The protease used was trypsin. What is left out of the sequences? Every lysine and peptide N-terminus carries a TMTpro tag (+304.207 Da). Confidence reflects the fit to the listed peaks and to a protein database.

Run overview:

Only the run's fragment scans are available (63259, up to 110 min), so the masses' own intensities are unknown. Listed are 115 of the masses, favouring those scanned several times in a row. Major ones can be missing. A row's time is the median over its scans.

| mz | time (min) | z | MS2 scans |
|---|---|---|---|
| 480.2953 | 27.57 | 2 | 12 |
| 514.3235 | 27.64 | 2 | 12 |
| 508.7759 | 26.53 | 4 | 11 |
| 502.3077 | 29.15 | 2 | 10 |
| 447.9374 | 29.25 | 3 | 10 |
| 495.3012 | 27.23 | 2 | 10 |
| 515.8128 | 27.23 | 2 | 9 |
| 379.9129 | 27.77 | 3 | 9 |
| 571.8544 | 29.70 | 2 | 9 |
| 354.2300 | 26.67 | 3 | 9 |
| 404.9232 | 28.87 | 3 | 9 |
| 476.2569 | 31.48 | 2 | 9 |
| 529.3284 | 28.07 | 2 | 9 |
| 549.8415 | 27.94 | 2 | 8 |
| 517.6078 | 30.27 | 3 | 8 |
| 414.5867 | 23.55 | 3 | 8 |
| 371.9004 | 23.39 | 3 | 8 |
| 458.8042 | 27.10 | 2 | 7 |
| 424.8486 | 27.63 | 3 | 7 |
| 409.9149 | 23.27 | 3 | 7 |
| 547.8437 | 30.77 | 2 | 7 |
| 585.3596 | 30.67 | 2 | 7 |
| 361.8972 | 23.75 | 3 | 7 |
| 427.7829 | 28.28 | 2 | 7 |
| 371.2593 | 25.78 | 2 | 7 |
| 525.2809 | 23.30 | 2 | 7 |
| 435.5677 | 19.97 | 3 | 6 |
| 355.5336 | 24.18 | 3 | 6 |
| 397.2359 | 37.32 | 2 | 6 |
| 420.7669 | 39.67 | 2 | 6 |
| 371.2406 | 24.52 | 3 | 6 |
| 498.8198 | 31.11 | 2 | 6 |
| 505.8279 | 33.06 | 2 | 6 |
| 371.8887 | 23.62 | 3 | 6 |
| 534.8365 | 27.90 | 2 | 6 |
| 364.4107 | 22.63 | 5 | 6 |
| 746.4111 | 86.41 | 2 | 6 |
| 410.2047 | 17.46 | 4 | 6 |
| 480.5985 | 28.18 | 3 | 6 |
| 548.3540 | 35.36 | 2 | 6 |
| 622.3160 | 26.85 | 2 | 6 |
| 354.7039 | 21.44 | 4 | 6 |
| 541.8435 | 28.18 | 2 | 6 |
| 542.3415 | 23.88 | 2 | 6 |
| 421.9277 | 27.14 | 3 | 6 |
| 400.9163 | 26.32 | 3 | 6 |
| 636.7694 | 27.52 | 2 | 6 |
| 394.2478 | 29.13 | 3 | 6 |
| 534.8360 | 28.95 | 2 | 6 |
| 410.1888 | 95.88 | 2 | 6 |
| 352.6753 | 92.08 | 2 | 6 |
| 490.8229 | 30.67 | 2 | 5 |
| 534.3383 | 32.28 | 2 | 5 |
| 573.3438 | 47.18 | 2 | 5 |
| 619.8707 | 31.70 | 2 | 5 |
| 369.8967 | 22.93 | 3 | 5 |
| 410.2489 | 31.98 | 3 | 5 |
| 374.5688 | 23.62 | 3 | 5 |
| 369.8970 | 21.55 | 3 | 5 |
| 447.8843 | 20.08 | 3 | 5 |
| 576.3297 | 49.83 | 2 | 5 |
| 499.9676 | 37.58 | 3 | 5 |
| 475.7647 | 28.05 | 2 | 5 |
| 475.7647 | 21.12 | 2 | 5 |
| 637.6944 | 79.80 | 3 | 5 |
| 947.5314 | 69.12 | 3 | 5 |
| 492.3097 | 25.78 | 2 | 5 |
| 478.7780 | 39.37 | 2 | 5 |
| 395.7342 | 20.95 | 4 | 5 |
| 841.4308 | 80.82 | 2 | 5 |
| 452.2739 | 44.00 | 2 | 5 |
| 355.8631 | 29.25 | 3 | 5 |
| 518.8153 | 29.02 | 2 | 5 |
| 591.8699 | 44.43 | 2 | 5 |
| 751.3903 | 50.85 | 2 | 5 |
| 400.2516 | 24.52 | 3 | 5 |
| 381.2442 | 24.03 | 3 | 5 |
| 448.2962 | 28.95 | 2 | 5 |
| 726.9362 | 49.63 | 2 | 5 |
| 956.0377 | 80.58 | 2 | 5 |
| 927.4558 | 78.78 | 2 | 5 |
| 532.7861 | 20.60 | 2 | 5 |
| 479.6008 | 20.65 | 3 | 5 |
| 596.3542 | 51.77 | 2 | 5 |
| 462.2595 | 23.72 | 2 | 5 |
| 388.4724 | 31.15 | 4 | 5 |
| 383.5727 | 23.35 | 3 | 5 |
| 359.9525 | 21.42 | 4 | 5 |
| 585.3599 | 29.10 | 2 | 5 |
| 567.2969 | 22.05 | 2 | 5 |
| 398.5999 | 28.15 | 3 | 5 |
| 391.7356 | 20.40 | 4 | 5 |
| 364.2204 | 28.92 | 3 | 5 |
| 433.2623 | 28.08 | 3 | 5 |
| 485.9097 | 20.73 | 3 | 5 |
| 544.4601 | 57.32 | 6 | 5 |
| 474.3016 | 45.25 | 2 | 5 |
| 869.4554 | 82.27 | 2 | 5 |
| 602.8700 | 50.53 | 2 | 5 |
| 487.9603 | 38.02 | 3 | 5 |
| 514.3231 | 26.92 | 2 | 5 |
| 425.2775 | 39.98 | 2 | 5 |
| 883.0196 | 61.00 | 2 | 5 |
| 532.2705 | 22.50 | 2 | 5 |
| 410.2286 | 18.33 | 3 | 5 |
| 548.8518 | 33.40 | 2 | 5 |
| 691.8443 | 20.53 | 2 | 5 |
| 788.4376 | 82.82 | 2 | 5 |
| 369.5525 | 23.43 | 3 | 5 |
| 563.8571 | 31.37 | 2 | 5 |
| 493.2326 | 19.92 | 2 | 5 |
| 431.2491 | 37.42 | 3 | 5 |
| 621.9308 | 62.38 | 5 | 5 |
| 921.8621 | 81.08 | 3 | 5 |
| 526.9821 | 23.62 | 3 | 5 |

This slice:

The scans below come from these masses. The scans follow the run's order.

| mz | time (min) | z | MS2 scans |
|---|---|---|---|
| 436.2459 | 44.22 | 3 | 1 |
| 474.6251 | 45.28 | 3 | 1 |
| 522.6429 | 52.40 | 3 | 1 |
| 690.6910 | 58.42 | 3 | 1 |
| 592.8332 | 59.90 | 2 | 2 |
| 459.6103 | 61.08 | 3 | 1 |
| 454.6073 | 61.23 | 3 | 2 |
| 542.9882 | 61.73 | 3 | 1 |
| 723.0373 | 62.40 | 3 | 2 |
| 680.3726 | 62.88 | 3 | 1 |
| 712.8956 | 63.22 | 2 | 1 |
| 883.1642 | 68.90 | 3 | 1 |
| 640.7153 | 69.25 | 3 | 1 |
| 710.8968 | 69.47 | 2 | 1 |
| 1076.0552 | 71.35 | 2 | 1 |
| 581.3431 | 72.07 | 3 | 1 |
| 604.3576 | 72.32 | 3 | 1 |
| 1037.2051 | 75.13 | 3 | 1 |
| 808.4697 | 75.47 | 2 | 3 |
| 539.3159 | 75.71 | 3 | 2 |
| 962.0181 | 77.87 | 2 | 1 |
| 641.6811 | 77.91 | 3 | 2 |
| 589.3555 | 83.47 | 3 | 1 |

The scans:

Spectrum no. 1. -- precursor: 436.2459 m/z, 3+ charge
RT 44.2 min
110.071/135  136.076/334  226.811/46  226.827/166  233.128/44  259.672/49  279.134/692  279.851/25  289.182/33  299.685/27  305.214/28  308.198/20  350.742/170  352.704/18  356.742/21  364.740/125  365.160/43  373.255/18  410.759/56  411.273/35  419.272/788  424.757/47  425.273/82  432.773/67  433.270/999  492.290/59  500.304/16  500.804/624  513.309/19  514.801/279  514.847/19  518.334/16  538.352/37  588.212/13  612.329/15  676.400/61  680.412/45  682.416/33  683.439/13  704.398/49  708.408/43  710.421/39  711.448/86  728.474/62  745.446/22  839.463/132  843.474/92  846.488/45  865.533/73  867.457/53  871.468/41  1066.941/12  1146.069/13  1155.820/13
Best match: GRPLHYPY (confidence 90%)
Peak assignments: 110.071 = immonium H | 136.076 = immonium Y | 259.672 = b2^2+ | 279.134 = y2 | 299.685 = b3-17^2+ | 305.214 = intact tag | 308.198 = b3^2+ | 364.740 = b4^2+ | 424.757 = b5-17^2+ | 433.270 = b5^2+ | 514.801 = b6^2+ | 518.334 = b2 | 711.448 = b4-17 | 728.474 = b4 | 865.533 = b5

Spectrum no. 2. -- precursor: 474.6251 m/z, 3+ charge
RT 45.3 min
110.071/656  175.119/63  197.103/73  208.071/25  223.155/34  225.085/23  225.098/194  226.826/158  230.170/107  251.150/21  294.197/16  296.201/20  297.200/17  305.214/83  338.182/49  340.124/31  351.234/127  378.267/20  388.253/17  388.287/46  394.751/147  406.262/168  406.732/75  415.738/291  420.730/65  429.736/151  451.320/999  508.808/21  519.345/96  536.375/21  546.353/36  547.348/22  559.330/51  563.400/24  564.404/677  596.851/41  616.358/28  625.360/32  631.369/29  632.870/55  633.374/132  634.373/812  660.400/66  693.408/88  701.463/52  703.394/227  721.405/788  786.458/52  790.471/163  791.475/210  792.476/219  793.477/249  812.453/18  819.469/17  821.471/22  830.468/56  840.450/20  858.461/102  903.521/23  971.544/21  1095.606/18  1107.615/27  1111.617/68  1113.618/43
Best match: TIDSHIK (confidence 99%)
Peak assignments: 110.071 = immonium H | 197.103 = int(SH-28) | 223.155 = int(HI-28) | 225.098 = int(SH) | 251.150 = int(HI) | 305.214 = intact tag | 338.182 = int(SHI) | 340.124 = int(DSH) | 351.234 = y3^2+ | 378.267 = a1 | 394.751 = y4^2+ | 406.262 = b1 | 420.730 = b5-18^2+ | 429.736 = b5^2+ | 451.320 = y1 | 508.808 = y6^2+ | 519.345 = b2 | 564.404 = y2 | 616.358 = b3-18 | 634.373 = b3 | 693.408 = a4 | 701.463 = y3 | 703.394 = b4-18 | 721.405 = b4 | 830.468 = a5 | 840.450 = b5-18 | 858.461 = b5 | 903.521 = y5 | 971.544 = b6

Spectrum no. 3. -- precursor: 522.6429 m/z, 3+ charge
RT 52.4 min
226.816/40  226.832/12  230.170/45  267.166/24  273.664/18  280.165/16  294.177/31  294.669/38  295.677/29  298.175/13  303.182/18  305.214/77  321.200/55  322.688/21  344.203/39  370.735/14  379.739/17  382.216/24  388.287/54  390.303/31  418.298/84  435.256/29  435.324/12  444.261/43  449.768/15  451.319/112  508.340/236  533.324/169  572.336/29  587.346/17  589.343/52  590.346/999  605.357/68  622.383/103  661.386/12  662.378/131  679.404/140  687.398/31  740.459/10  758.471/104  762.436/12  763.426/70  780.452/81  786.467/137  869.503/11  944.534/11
Best match: LDGPVTGNGK (confidence 99%)
Peak assignments: 280.165 = int(PVT-18) | 298.175 = int(PVT) | 303.182 = y3-17^2+ | 305.214 = intact tag | 382.216 = y5-17^2+ | 390.303 = a1 | 418.298 = b1 | 451.319 = y1 | 508.340 = y2 | 533.324 = b2 | 572.336 = b3-18 | 590.346 = b3 | 605.357 = y3-17 | 622.383 = y3 | 662.378 = y4-17 | 679.404 = y4 | 687.398 = b4 | 758.471 = a5 | 762.436 = y5-18 | 763.426 = y5-17 | 780.452 = y5 | 786.467 = b5 | 869.503 = b6-18 | 944.534 = b7

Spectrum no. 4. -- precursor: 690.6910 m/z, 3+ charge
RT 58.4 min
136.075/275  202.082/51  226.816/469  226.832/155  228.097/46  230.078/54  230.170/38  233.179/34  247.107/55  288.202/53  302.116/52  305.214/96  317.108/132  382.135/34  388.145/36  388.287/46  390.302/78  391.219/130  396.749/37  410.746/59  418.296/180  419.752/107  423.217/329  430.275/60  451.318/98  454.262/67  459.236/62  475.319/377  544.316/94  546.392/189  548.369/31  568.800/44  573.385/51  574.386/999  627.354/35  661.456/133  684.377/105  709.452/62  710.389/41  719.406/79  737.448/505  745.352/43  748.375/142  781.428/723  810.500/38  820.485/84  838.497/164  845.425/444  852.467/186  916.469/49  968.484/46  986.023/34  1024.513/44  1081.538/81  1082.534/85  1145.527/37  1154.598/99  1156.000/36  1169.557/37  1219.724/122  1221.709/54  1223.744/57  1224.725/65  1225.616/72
Best match: IGVYTSGGDAPGM[Oxidation]NAAIR (confidence 99%)
Peak assignments: 136.075 = immonium Y | 202.082 = int(SGG) | 230.078 = int(GGD) | 288.202 = y2 | 302.116 = int(PGM[Oxidation]) | 305.214 = intact tag | 317.108 = int(SGGD) | 390.302 = a1 | 391.219 = y8-64^2+ | 418.296 = b1 | 423.217 = y8^2+ | 430.275 = y4 | 475.319 = b2 | 544.316 = y5 | 546.392 = a3 | 574.386 = b3 | 627.354 = y6-64 | 684.377 = y7-64 | 709.452 = a4 | 737.448 = b4 | 748.375 = y7 | 781.428 = y8-64 | 810.500 = a5 | 820.485 = b5-18 | 838.497 = b5 | 845.425 = y8 | 852.467 = y9-64 | 916.469 = y9 | 1024.513 = y11-64 | 1081.538 = y12-64 | 1082.534 = y12-64 isotope | 1145.527 = y12 | 1154.598 = b9

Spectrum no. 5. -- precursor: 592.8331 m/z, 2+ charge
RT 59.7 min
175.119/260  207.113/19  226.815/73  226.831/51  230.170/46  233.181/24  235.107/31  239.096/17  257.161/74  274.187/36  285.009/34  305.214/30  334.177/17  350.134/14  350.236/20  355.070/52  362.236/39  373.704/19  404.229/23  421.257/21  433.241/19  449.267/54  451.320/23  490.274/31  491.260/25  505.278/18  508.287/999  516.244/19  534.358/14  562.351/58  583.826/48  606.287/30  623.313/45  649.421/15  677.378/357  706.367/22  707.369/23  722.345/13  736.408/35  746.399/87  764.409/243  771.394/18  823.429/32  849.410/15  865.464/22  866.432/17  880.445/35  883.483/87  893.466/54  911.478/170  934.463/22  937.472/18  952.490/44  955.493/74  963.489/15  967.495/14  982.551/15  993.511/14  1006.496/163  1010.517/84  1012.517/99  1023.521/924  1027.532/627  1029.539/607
Best match: GSLDSFVR (confidence 99%)
Peak assignments: 175.119 = y1 | 207.113 = int(SF-28) | 235.107 = int(SF) | 257.161 = y2-17 | 274.187 = y2 | 305.214 = intact tag | 334.177 = int(SFV) | 350.134 = int(DSF) | 362.236 = b1 | 404.229 = y3-17 | 421.257 = y3 | 449.267 = b2 | 490.274 = y4-18 | 491.260 = y4-17 | 508.287 = y4 | 534.358 = a3 | 562.351 = b3 | 583.826 = p-18^2+ | 606.287 = y5-17 | 623.313 = y5 | 677.378 = b4 | 746.399 = b5-18 | 764.409 = b5 | 823.429 = y7 | 883.483 = a6 | 893.466 = b6-18 | 911.478 = b6

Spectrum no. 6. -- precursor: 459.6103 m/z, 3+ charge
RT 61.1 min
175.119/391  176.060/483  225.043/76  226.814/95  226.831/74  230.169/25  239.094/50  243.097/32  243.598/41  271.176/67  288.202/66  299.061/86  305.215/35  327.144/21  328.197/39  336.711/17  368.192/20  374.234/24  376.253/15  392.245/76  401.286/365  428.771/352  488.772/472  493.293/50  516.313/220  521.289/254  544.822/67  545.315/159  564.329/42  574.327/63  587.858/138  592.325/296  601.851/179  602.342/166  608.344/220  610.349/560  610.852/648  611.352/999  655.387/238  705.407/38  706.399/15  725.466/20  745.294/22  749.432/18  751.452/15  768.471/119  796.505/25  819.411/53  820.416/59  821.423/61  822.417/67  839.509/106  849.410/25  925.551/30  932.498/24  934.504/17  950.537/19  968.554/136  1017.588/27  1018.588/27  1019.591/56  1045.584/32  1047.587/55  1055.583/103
Best match: SEAIRDILR (confidence 99%)
Peak assignments: 175.119 = y1 | 271.176 = y2-17 | 288.202 = y2 | 305.215 = intact tag | 328.197 = y5-17^2+ | 336.711 = y5^2+ | 392.245 = b1 | 401.286 = y3 | 428.771 = y7^2+ | 488.772 = b6^2+ | 493.293 = y8^2+ | 516.313 = y4 | 521.289 = b2 | 545.315 = b7^2+ | 564.329 = a3 | 592.325 = b3 | 601.851 = b8^2+ | 655.387 = y5-17 | 705.407 = b4 | 768.471 = y6-17 | 839.509 = y7-17 | 968.554 = y8-17

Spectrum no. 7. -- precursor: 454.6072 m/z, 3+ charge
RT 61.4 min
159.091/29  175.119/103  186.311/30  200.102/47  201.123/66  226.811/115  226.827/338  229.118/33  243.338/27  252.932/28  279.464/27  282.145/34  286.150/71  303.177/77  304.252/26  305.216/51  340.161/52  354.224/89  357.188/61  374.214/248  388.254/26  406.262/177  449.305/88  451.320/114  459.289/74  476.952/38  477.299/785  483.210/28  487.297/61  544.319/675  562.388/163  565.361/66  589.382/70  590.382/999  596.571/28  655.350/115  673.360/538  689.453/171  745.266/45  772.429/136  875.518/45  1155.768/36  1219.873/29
Best match: TAIVEGLAQR (confidence 99%)
Peak assignments: 175.119 = y1 | 200.102 = int(AQ) | 201.123 = int(VE-28) | 229.118 = int(VE) | 286.150 = y2-17 | 303.177 = y2 | 305.216 = intact tag | 357.188 = y3-17 | 374.214 = y3 | 406.262 = b1 | 449.305 = a2 | 459.289 = b2-18 | 477.299 = b2 | 487.297 = y4 | 544.319 = y5 | 562.388 = a3 | 590.382 = b3 | 655.350 = y6-18 | 673.360 = y6 | 689.453 = b4 | 772.429 = y7 | 875.518 = b6

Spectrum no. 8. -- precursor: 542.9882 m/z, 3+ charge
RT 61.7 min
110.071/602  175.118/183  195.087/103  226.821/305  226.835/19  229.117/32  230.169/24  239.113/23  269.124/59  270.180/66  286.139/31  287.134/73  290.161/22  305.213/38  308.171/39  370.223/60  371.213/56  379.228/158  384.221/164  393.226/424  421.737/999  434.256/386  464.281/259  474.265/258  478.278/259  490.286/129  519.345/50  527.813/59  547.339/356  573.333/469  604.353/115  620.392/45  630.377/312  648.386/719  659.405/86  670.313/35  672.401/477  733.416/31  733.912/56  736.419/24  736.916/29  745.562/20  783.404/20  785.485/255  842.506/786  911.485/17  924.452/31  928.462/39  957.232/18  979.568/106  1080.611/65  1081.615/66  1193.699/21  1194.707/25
Best match: EITHGLVVGIER (confidence 99%)
Peak assignments: 110.071 = immonium H | 175.118 = y1 | 195.087 = int(HG) | 239.113 = int(TH) | 270.180 = int(GLV) | 287.134 = y2-17 | 305.213 = intact tag | 308.171 = int(HGL) | 384.221 = b4-18^2+ | 393.226 = b4^2+ | 421.737 = b5^2+ | 434.256 = b1 | 474.265 = y4 | 478.278 = b6^2+ | 490.286 = y9^2+ | 519.345 = a2 | 527.813 = b7^2+ | 547.339 = b2 | 573.333 = y5 | 620.392 = a3 | 630.377 = b3-18 | 648.386 = b3 | 672.401 = y6 | 785.485 = y7 | 842.506 = y8 | 979.568 = y9 | 1080.611 = y10 | 1081.615 = y10 isotope | 1193.699 = y11 | 1194.707 = y11 isotope

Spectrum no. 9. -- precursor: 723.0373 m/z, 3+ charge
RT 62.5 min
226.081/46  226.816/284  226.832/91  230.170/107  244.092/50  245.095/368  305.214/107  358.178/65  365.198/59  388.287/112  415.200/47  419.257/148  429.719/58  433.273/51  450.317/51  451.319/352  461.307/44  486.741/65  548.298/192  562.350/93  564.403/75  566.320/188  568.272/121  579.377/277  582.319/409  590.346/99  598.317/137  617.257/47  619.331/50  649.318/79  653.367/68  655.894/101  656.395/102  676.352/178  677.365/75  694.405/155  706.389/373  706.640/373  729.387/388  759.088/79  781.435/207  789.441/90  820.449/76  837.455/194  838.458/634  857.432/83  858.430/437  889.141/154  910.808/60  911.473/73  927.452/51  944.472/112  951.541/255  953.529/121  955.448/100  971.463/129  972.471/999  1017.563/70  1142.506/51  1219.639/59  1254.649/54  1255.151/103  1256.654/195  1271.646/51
Best match: NYFENPM[Oxidation]IGSDQK (confidence 99%)
Peak assignments: 226.081 = int(EN-18) | 244.092 = int(EN) | 245.095 = int(PM[Oxidation]) | 305.214 = intact tag | 358.178 = int(PM[Oxidation]I) | 415.200 = int(PM[Oxidation]IG) | 419.257 = b1 | 451.319 = y1 | 562.350 = y2-17 | 566.320 = y8-64^2+ | 579.377 = y2 | 582.319 = b2 | 598.317 = y8^2+ | 617.257 = int(PM[Oxidation]IGSD) | 694.405 = y3 | 729.387 = b3 | 781.435 = y4 | 820.449 = y5-18 | 838.458 = y5 | 858.430 = b4 | 944.472 = a5 | 951.541 = y6 | 955.448 = b5-17 | 972.471 = b5

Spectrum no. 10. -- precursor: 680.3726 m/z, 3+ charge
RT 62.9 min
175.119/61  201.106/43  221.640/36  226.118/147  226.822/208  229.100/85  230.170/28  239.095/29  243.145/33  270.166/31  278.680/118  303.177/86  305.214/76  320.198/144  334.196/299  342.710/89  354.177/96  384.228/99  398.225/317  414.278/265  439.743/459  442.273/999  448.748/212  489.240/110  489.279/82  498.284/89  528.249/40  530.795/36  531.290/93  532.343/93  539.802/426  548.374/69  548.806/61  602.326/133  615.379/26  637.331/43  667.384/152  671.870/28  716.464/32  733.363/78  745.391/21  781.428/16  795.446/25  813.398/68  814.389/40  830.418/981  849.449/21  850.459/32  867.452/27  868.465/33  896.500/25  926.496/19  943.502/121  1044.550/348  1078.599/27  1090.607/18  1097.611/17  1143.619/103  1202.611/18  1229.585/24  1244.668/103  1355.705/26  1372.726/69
Best match: HPQQTVTIPMIGEGAR (confidence 99%)
Peak assignments: 175.119 = y1 | 201.106 = int(PM-28) | 221.640 = b1^2+ | 226.118 = int(PQ) | 229.100 = int(PM) | 270.166 = b2^2+ | 303.177 = y3 | 305.214 = intact tag | 334.196 = b3^2+ | 354.177 = int(PQQ) | 398.225 = b4^2+ | 414.278 = a1 | 439.743 = b5-18^2+ | 442.273 = b1 | 448.748 = b5^2+ | 489.240 = y5 | 489.279 = b6-18^2+ | 498.284 = b6^2+ | 528.249 = int(PMIGE) | 539.802 = b7-18^2+ | 548.806 = b7^2+ | 602.326 = y6 | 667.384 = b3 | 733.363 = y7 | 795.446 = b4 | 813.398 = y8-17 | 830.418 = y8 | 943.502 = y9 | 1044.550 = y10 | 1078.599 = b7-18 | 1143.619 = y11 | 1244.668 = y12 | 1355.705 = y13-17 | 1372.726 = y13

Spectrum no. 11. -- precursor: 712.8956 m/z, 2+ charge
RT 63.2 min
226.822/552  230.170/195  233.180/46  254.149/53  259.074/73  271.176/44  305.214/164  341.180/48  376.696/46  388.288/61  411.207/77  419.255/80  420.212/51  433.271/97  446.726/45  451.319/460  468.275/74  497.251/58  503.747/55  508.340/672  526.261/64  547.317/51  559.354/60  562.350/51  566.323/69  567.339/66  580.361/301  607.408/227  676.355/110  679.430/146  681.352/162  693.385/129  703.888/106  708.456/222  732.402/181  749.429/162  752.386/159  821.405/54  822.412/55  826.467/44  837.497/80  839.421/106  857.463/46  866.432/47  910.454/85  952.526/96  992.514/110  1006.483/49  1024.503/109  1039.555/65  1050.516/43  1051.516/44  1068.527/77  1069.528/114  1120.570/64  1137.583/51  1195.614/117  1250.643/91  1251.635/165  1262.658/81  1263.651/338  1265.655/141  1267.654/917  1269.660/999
Best match: QNEW[Trp->Kynurenin]GTLLR (confidence 40%)
Peak assignments: 271.176 = y2-17 | 305.214 = intact tag | 433.271 = b1 | 547.317 = b2 | 559.354 = y5 | 676.355 = b3 | 703.888 = p-18^2+ | 732.402 = y6-17 | 749.429 = y6 | 866.432 = b4 | 992.514 = y8 | 1006.483 = b6-18 | 1024.503 = b6 | 1120.570 = b7-17 | 1137.583 = b7

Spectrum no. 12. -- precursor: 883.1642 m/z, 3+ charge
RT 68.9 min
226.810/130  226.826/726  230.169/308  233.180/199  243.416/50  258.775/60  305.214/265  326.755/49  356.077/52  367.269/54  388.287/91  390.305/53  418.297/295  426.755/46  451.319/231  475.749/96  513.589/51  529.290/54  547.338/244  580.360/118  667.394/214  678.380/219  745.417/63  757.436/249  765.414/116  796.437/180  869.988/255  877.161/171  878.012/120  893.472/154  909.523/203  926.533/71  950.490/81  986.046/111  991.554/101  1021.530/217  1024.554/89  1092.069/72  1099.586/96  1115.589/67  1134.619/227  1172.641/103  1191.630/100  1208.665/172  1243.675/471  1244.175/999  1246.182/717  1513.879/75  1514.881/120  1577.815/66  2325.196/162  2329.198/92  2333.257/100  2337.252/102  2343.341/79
Best match: LEMSQGAIGKDLESEK (confidence 99%)
Peak assignments: 305.214 = intact tag | 390.305 = a1 | 418.297 = b1 | 451.319 = y1 | 547.338 = b2 | 580.360 = y2 | 667.394 = y3 | 678.380 = b3 | 757.436 = y8^2+ | 765.414 = b4 | 796.437 = y4 | 869.988 = b11^2+ | 877.161 = p-18^3+ | 878.012 = y11^2+ | 893.472 = b5 | 909.523 = y5 | 926.533 = b12^2+ | 950.490 = b6 | 1021.530 = b7 | 1024.554 = y6 | 1115.589 = y15^2+ | 1134.619 = b8 | 1191.630 = b9 | 1513.879 = y8 | 1514.881 = y8 isotope

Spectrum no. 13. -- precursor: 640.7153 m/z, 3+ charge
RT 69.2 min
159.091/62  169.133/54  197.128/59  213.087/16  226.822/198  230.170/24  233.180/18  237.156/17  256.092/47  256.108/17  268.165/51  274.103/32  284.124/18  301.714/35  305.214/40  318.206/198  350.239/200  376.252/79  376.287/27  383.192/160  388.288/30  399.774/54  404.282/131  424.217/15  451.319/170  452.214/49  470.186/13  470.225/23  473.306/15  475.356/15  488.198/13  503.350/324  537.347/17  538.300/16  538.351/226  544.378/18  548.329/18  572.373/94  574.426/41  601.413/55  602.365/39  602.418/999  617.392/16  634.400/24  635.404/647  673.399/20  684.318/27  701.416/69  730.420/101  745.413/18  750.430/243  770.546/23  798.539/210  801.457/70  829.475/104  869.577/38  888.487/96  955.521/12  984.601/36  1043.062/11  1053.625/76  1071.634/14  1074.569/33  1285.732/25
Best match: VVVPVADSVDPSK (confidence 99%)
Peak assignments: 169.133 = int(VP-28) | 197.128 = int(VP) | 213.087 = int(DP) | 256.092 = int(ADS-18) | 268.165 = int(PVA) | 274.103 = int(ADS) | 305.214 = intact tag | 318.206 = y3^2+ | 376.287 = a1 | 383.192 = int(PVAD) | 404.282 = b1 | 451.319 = y1 | 470.225 = int(PVADS) | 475.356 = a2 | 503.350 = b2 | 538.351 = y2 | 574.426 = a3 | 602.418 = b3 | 617.392 = y3-18 | 635.404 = y3 | 750.430 = y4 | 770.546 = a5 | 798.539 = b5 | 869.577 = b6 | 984.601 = b7 | 1053.625 = b8-18 | 1071.634 = b8 | 1285.732 = b10

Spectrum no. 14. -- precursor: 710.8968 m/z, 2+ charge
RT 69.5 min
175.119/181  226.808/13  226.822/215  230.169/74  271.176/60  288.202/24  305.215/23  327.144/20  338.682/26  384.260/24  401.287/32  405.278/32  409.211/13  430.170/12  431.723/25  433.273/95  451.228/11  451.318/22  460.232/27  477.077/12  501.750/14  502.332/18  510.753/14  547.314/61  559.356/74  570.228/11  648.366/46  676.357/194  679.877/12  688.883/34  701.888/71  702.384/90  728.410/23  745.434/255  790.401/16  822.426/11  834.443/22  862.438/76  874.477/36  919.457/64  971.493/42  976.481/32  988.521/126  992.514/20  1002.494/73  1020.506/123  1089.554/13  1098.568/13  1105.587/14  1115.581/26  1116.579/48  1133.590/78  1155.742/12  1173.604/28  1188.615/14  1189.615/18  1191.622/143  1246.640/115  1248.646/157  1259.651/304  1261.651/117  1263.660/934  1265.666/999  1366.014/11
Best match: QNEWGTLLR (confidence 99%)
Peak assignments: 175.119 = y1 | 271.176 = y2-17 | 288.202 = y2 | 305.215 = intact tag | 384.260 = y3-17 | 401.287 = y3 | 405.278 = a1 | 430.170 = int(NEW) | 433.273 = b1 | 502.332 = y4 | 547.314 = b2 | 559.356 = y5 | 648.366 = a3 | 676.357 = b3 | 701.888 = p-18^2+ | 702.384 = p-17^2+ | 728.410 = y6-17 | 745.434 = y6 | 834.443 = a4 | 862.438 = b4 | 874.477 = y7 | 919.457 = b5 | 971.493 = y8-17 | 988.521 = y8 | 992.514 = a6 | 1002.494 = b6-18 | 1020.506 = b6 | 1115.581 = b7-18 | 1133.590 = b7

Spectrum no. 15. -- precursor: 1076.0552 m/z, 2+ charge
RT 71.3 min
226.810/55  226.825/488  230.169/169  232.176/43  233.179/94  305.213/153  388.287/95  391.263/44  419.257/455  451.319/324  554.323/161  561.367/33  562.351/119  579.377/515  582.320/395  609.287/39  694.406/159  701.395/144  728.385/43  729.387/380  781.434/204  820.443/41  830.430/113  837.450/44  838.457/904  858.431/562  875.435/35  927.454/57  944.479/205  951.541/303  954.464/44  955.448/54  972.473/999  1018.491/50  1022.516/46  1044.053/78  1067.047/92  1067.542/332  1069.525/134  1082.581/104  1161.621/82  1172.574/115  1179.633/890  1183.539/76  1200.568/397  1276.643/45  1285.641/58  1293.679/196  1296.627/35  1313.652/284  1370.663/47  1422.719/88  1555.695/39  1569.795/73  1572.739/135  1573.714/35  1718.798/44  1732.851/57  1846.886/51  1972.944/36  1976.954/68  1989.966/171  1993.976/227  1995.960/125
Relative to scan 9, this peptide measures about 15.99 Da lighter. Recurring here: that scan's b4, b5, y1, y2, y3, y4, y5 and y6.
Best match: NYFENPMIGSDQK (confidence 99%)
Peak assignments: 305.213 = intact tag | 391.263 = a1 | 419.257 = b1 | 451.319 = y1 | 554.323 = a2 | 561.367 = y2-18 | 562.351 = y2-17 | 579.377 = y2 | 582.320 = b2 | 694.406 = y3 | 701.395 = a3 | 729.387 = b3 | 781.434 = y4 | 820.443 = y5-18 | 830.430 = a4 | 838.457 = y5 | 858.431 = b4 | 944.479 = a5 | 951.541 = y6 | 954.464 = b5-18 | 955.448 = b5-17 | 972.473 = b5 | 1067.047 = p-18^2+ | 1067.542 = p-17^2+ | 1069.525 = b6 | 1082.581 = y7 | 1161.621 = y8-18 | 1172.574 = a7 | 1179.633 = y8 | 1183.539 = b7-17 | 1200.568 = b7 | 1276.643 = y9-17 | 1293.679 = y9 | 1296.627 = b8-17 | 1313.652 = b8 | 1370.663 = b9 | 1422.719 = y10 | 1555.695 = b11-17 | 1569.795 = y11 | 1572.739 = b11 | 1732.851 = y12

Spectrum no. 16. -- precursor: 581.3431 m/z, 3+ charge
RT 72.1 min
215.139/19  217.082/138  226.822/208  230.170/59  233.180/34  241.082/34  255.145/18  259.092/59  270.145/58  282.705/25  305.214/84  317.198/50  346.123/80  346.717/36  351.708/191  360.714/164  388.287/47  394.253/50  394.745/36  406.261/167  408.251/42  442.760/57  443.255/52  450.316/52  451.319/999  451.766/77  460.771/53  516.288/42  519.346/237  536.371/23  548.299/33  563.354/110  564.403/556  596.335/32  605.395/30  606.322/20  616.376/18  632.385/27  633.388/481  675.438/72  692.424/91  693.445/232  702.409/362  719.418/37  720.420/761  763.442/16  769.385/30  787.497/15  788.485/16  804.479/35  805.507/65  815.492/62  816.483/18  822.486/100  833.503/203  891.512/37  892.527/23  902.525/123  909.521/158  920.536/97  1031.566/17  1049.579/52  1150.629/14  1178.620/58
Best match: TLNSLSEELK (confidence 99%)
Peak assignments: 217.082 = int(SE) | 241.082 = int(EE-18) | 259.092 = int(EE) | 282.705 = y2^2+ | 305.214 = intact tag | 346.123 = int(SEE) | 406.261 = b1 | 451.319 = y1 | 519.346 = b2 | 564.403 = y2 | 605.395 = a3 | 633.388 = b3 | 675.438 = y3-18 | 692.424 = a4 | 693.445 = y3 | 702.409 = b4-18 | 720.420 = b4 | 804.479 = y4-18 | 805.507 = a5 | 815.492 = b5-18 | 816.483 = b5-17 | 822.486 = y4 | 833.503 = b5 | 891.512 = y5-18 | 902.525 = b6-18 | 909.521 = y5 | 920.536 = b6 | 1031.566 = b7-18 | 1049.579 = b7 | 1150.629 = a8 | 1178.620 = b8

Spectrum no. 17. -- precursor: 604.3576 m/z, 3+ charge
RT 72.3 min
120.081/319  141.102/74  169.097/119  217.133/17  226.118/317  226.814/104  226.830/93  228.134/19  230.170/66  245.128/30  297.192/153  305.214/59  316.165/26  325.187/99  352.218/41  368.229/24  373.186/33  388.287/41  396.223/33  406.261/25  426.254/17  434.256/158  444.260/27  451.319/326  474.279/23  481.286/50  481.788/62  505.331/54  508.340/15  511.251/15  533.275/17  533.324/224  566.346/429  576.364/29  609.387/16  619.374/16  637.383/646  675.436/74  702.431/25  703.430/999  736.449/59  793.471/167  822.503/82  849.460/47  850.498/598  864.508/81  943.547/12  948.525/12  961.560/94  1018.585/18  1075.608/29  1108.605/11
Best match: EVAVFPAGVADK (confidence 99%)
Peak assignments: 120.081 = immonium F | 141.102 = int(PA-28) | 169.097 = int(PA) | 217.133 = int(FP-28) | 226.118 = int(PAG) | 228.134 = int(AGV) | 245.128 = int(FP) | 305.214 = intact tag | 316.165 = int(FPA) | 325.187 = int(PAGV) | 373.186 = int(FPAG) | 396.223 = int(PAGVA) | 406.261 = a1 | 434.256 = b1 | 451.319 = y1 | 481.286 = y7^2+ | 505.331 = a2 | 511.251 = int(PAGVAD) | 533.324 = b2 | 566.346 = y2 | 576.364 = a3 | 619.374 = y3-18 | 637.383 = y3 | 675.436 = a4 | 703.430 = b4 | 736.449 = y4 | 793.471 = y5 | 822.503 = a5 | 850.498 = b5 | 864.508 = y6 | 943.547 = y7-18 | 961.560 = y7 | 1018.585 = b7 | 1075.608 = b8

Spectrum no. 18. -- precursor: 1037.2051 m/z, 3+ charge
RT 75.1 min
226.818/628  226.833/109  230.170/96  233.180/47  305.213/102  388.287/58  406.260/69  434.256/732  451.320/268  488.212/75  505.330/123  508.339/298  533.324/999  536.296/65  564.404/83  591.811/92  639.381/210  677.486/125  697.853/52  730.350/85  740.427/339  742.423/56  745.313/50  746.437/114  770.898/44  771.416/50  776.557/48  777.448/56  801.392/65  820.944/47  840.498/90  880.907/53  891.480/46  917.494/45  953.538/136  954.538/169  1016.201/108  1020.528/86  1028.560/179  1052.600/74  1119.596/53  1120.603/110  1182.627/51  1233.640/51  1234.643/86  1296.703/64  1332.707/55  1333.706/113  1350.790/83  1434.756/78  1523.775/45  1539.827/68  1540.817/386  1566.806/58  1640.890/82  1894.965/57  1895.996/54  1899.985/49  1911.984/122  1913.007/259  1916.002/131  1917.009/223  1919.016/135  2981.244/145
Best match: NIVDGNHQM[Oxidation]EPGM[Oxidation]PESFNVLLK (confidence 90%)
Peak assignments: 305.213 = intact tag | 451.320 = y1 | 564.404 = y2 | 591.811 = b8^2+ | 677.486 = y3 | 740.427 = y10-18^2+ | 746.437 = b4 | 776.557 = y4 | 917.494 = b6 | 1182.627 = b8 | 1350.790 = y9
Looks chimeric with: EVPFNEVNVTMGK, 2+, precursor 1036.57. Ions: 508.339 = y2 | 533.324 = b2 | 639.381 = y3 | 777.448 = b4 | 953.538 = y6 | 1020.528 = b6 | 1119.596 = b7 | 1233.640 = b8 | 1332.707 = b9

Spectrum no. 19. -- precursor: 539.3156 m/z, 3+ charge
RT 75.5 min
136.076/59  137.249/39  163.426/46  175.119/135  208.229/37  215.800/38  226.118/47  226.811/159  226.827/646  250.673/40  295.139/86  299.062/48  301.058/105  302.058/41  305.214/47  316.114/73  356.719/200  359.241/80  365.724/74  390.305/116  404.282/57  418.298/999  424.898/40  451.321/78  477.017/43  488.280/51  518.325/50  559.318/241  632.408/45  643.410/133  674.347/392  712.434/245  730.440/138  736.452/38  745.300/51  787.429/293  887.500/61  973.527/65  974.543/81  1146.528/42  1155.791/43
Best match: LPQSVLDAEIAR (confidence 99%)
Peak assignments: 175.119 = y1 | 226.118 = int(PQ) | 305.214 = intact tag | 316.114 = int(DAE) | 359.241 = y3 | 390.305 = a1 | 418.298 = b1 | 488.280 = y4 | 559.318 = y5 | 643.410 = b3 | 674.347 = y6 | 712.434 = b4-18 | 730.440 = b4 | 787.429 = y7 | 973.527 = y9

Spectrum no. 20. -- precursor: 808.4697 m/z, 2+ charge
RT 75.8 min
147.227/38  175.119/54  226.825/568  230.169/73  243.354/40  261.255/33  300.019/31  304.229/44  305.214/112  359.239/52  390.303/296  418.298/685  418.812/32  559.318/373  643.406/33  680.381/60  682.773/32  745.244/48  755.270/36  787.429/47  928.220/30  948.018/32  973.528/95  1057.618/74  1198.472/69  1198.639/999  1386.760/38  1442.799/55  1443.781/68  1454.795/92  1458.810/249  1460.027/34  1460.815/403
Same neutral mass as scan 19, in a different charge state and at about the same time. Shared peaks include scan 19's b1, b3, y1, y3, y5, y7 and y9.
Best match: LPQSVLDAEIAR (confidence 99%)
Peak assignments: 175.119 = y1 | 305.214 = intact tag | 359.239 = y3 | 390.303 = a1 | 418.298 = b1 | 559.318 = y5 | 643.406 = b3 | 787.429 = y7 | 973.528 = y9 | 1057.618 = b7 | 1198.639 = y11

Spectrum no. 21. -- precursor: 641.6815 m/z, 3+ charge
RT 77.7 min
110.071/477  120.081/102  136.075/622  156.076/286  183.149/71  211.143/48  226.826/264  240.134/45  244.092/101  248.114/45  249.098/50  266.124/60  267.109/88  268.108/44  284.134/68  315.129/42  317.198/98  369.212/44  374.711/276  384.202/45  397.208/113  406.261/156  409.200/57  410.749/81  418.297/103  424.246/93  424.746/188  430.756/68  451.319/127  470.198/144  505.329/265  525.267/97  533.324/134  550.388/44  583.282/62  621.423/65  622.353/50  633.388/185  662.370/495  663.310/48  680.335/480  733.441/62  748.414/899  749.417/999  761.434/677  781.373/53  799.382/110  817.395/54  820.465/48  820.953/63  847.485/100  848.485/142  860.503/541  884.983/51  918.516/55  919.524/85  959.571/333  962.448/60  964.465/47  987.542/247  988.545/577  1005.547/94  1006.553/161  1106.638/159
Best match: IDEVVVFHPLGEQH (confidence 99%)
Peak assignments: 110.071 = immonium H | 120.081 = immonium F | 156.076 = y1 | 183.149 = int(PL-28) | 211.143 = int(PL) | 266.124 = y2-18 | 267.109 = y2-17 | 284.134 = y2 | 315.129 = int(GEQ) | 384.202 = int(VFH) | 397.208 = int(PLGE) | 409.200 = y7^2+ | 418.297 = b1 | 470.198 = y4 | 505.329 = a2 | 525.267 = int(PLGEQ) | 533.324 = b2 | 583.282 = y5 | 622.353 = b8^2+ | 662.370 = b3 | 663.310 = y6-17 | 680.335 = y6 | 733.441 = a4 | 761.434 = b4 | 799.382 = y7-18 | 817.395 = y7 | 860.503 = b5 | 959.571 = b6 | 964.465 = y8 | 1106.638 = b7

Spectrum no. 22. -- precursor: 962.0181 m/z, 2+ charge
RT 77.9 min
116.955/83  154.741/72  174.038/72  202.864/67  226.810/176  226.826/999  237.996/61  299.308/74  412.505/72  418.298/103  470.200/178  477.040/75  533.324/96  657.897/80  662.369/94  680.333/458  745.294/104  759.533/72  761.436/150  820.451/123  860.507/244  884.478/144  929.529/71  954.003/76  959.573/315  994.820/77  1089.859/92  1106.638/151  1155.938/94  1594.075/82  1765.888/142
The same neutral mass as scan 21, in a different charge state and at about the same time. Recurring here: that scan's b2, b3, b4, b5, b6, b7, y4 and y6.
Best match: IDEVVVFHPLGEQH (confidence 99%)
Peak assignments: 418.298 = b1 | 470.200 = y4 | 533.324 = b2 | 662.369 = b3 | 680.333 = y6 | 761.436 = b4 | 820.451 = b12^2+ | 860.507 = b5 | 884.478 = b13^2+ | 959.573 = b6 | 1106.638 = b7

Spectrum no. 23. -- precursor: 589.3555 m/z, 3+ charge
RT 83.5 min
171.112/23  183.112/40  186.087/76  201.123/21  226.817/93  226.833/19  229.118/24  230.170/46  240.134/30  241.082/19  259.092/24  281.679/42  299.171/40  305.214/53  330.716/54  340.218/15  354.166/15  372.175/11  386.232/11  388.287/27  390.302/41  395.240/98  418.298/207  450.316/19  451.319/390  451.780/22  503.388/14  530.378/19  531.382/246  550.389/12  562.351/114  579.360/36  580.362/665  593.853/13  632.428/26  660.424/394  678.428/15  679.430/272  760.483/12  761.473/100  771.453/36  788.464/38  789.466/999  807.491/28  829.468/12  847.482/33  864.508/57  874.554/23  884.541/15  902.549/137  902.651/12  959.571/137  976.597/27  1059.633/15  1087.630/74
Best match: LLEELGQVEK (confidence 99%)
Peak assignments: 171.112 = int(LG) | 186.087 = int(GQ) | 201.123 = int(VE-28) | 229.118 = int(VE) | 241.082 = int(EE-18) | 259.092 = int(EE) | 281.679 = y2-18^2+ | 299.171 = int(LGQ) | 305.214 = intact tag | 340.218 = y3^2+ | 354.166 = int(LEE-18) | 372.175 = int(LEE) | 390.302 = a1 | 395.240 = y4-18^2+ | 418.298 = b1 | 451.319 = y1 | 503.388 = a2 | 531.382 = b2 | 562.351 = y2-18 | 580.362 = y2 | 632.428 = a3 | 660.424 = b3 | 679.430 = y3 | 761.473 = a4 | 771.453 = b4-18 | 789.466 = b4 | 807.491 = y4 | 847.482 = y5-17 | 864.508 = y5 | 874.554 = a5 | 884.541 = b5-18 | 902.549 = b5 | 959.571 = b6 | 1059.633 = a7 | 1087.630 = b7

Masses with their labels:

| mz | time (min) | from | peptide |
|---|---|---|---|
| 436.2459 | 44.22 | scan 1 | GRPLHYPY |
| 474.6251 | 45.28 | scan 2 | TIDSHIK |
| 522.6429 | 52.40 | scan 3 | LDGPVTGNGK |
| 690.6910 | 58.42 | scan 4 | IGVYTSGGDAPGM[Oxidation]NAAIR |
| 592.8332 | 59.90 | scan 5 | GSLDSFVR |
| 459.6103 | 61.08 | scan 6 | SEAIRDILR |
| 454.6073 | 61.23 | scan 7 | TAIVEGLAQR |
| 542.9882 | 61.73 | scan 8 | EITHGLVVGIER |
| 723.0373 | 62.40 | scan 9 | NYFENPM[Oxidation]IGSDQK |
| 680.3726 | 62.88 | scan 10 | HPQQTVTIPMIGEGAR |
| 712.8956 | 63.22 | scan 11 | QNEW[Trp->Kynurenin]GTLLR (only a guess) |
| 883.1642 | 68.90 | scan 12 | LEMSQGAIGKDLESEK |
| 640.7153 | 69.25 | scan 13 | VVVPVADSVDPSK |
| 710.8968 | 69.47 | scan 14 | QNEWGTLLR |
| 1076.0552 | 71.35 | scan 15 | NYFENPMIGSDQK |
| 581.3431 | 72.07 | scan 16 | TLNSLSEELK |
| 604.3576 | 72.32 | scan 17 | EVAVFPAGVADK |
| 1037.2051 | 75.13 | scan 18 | NIVDGNHQM[Oxidation]EPGM[Oxidation]PESFNVLLK |
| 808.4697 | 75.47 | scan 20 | LPQSVLDAEIAR |
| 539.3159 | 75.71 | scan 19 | LPQSVLDAEIAR |
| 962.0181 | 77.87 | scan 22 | IDEVVVFHPLGEQH |
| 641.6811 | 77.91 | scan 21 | IDEVVVFHPLGEQH |
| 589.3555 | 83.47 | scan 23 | LLEELGQVEK |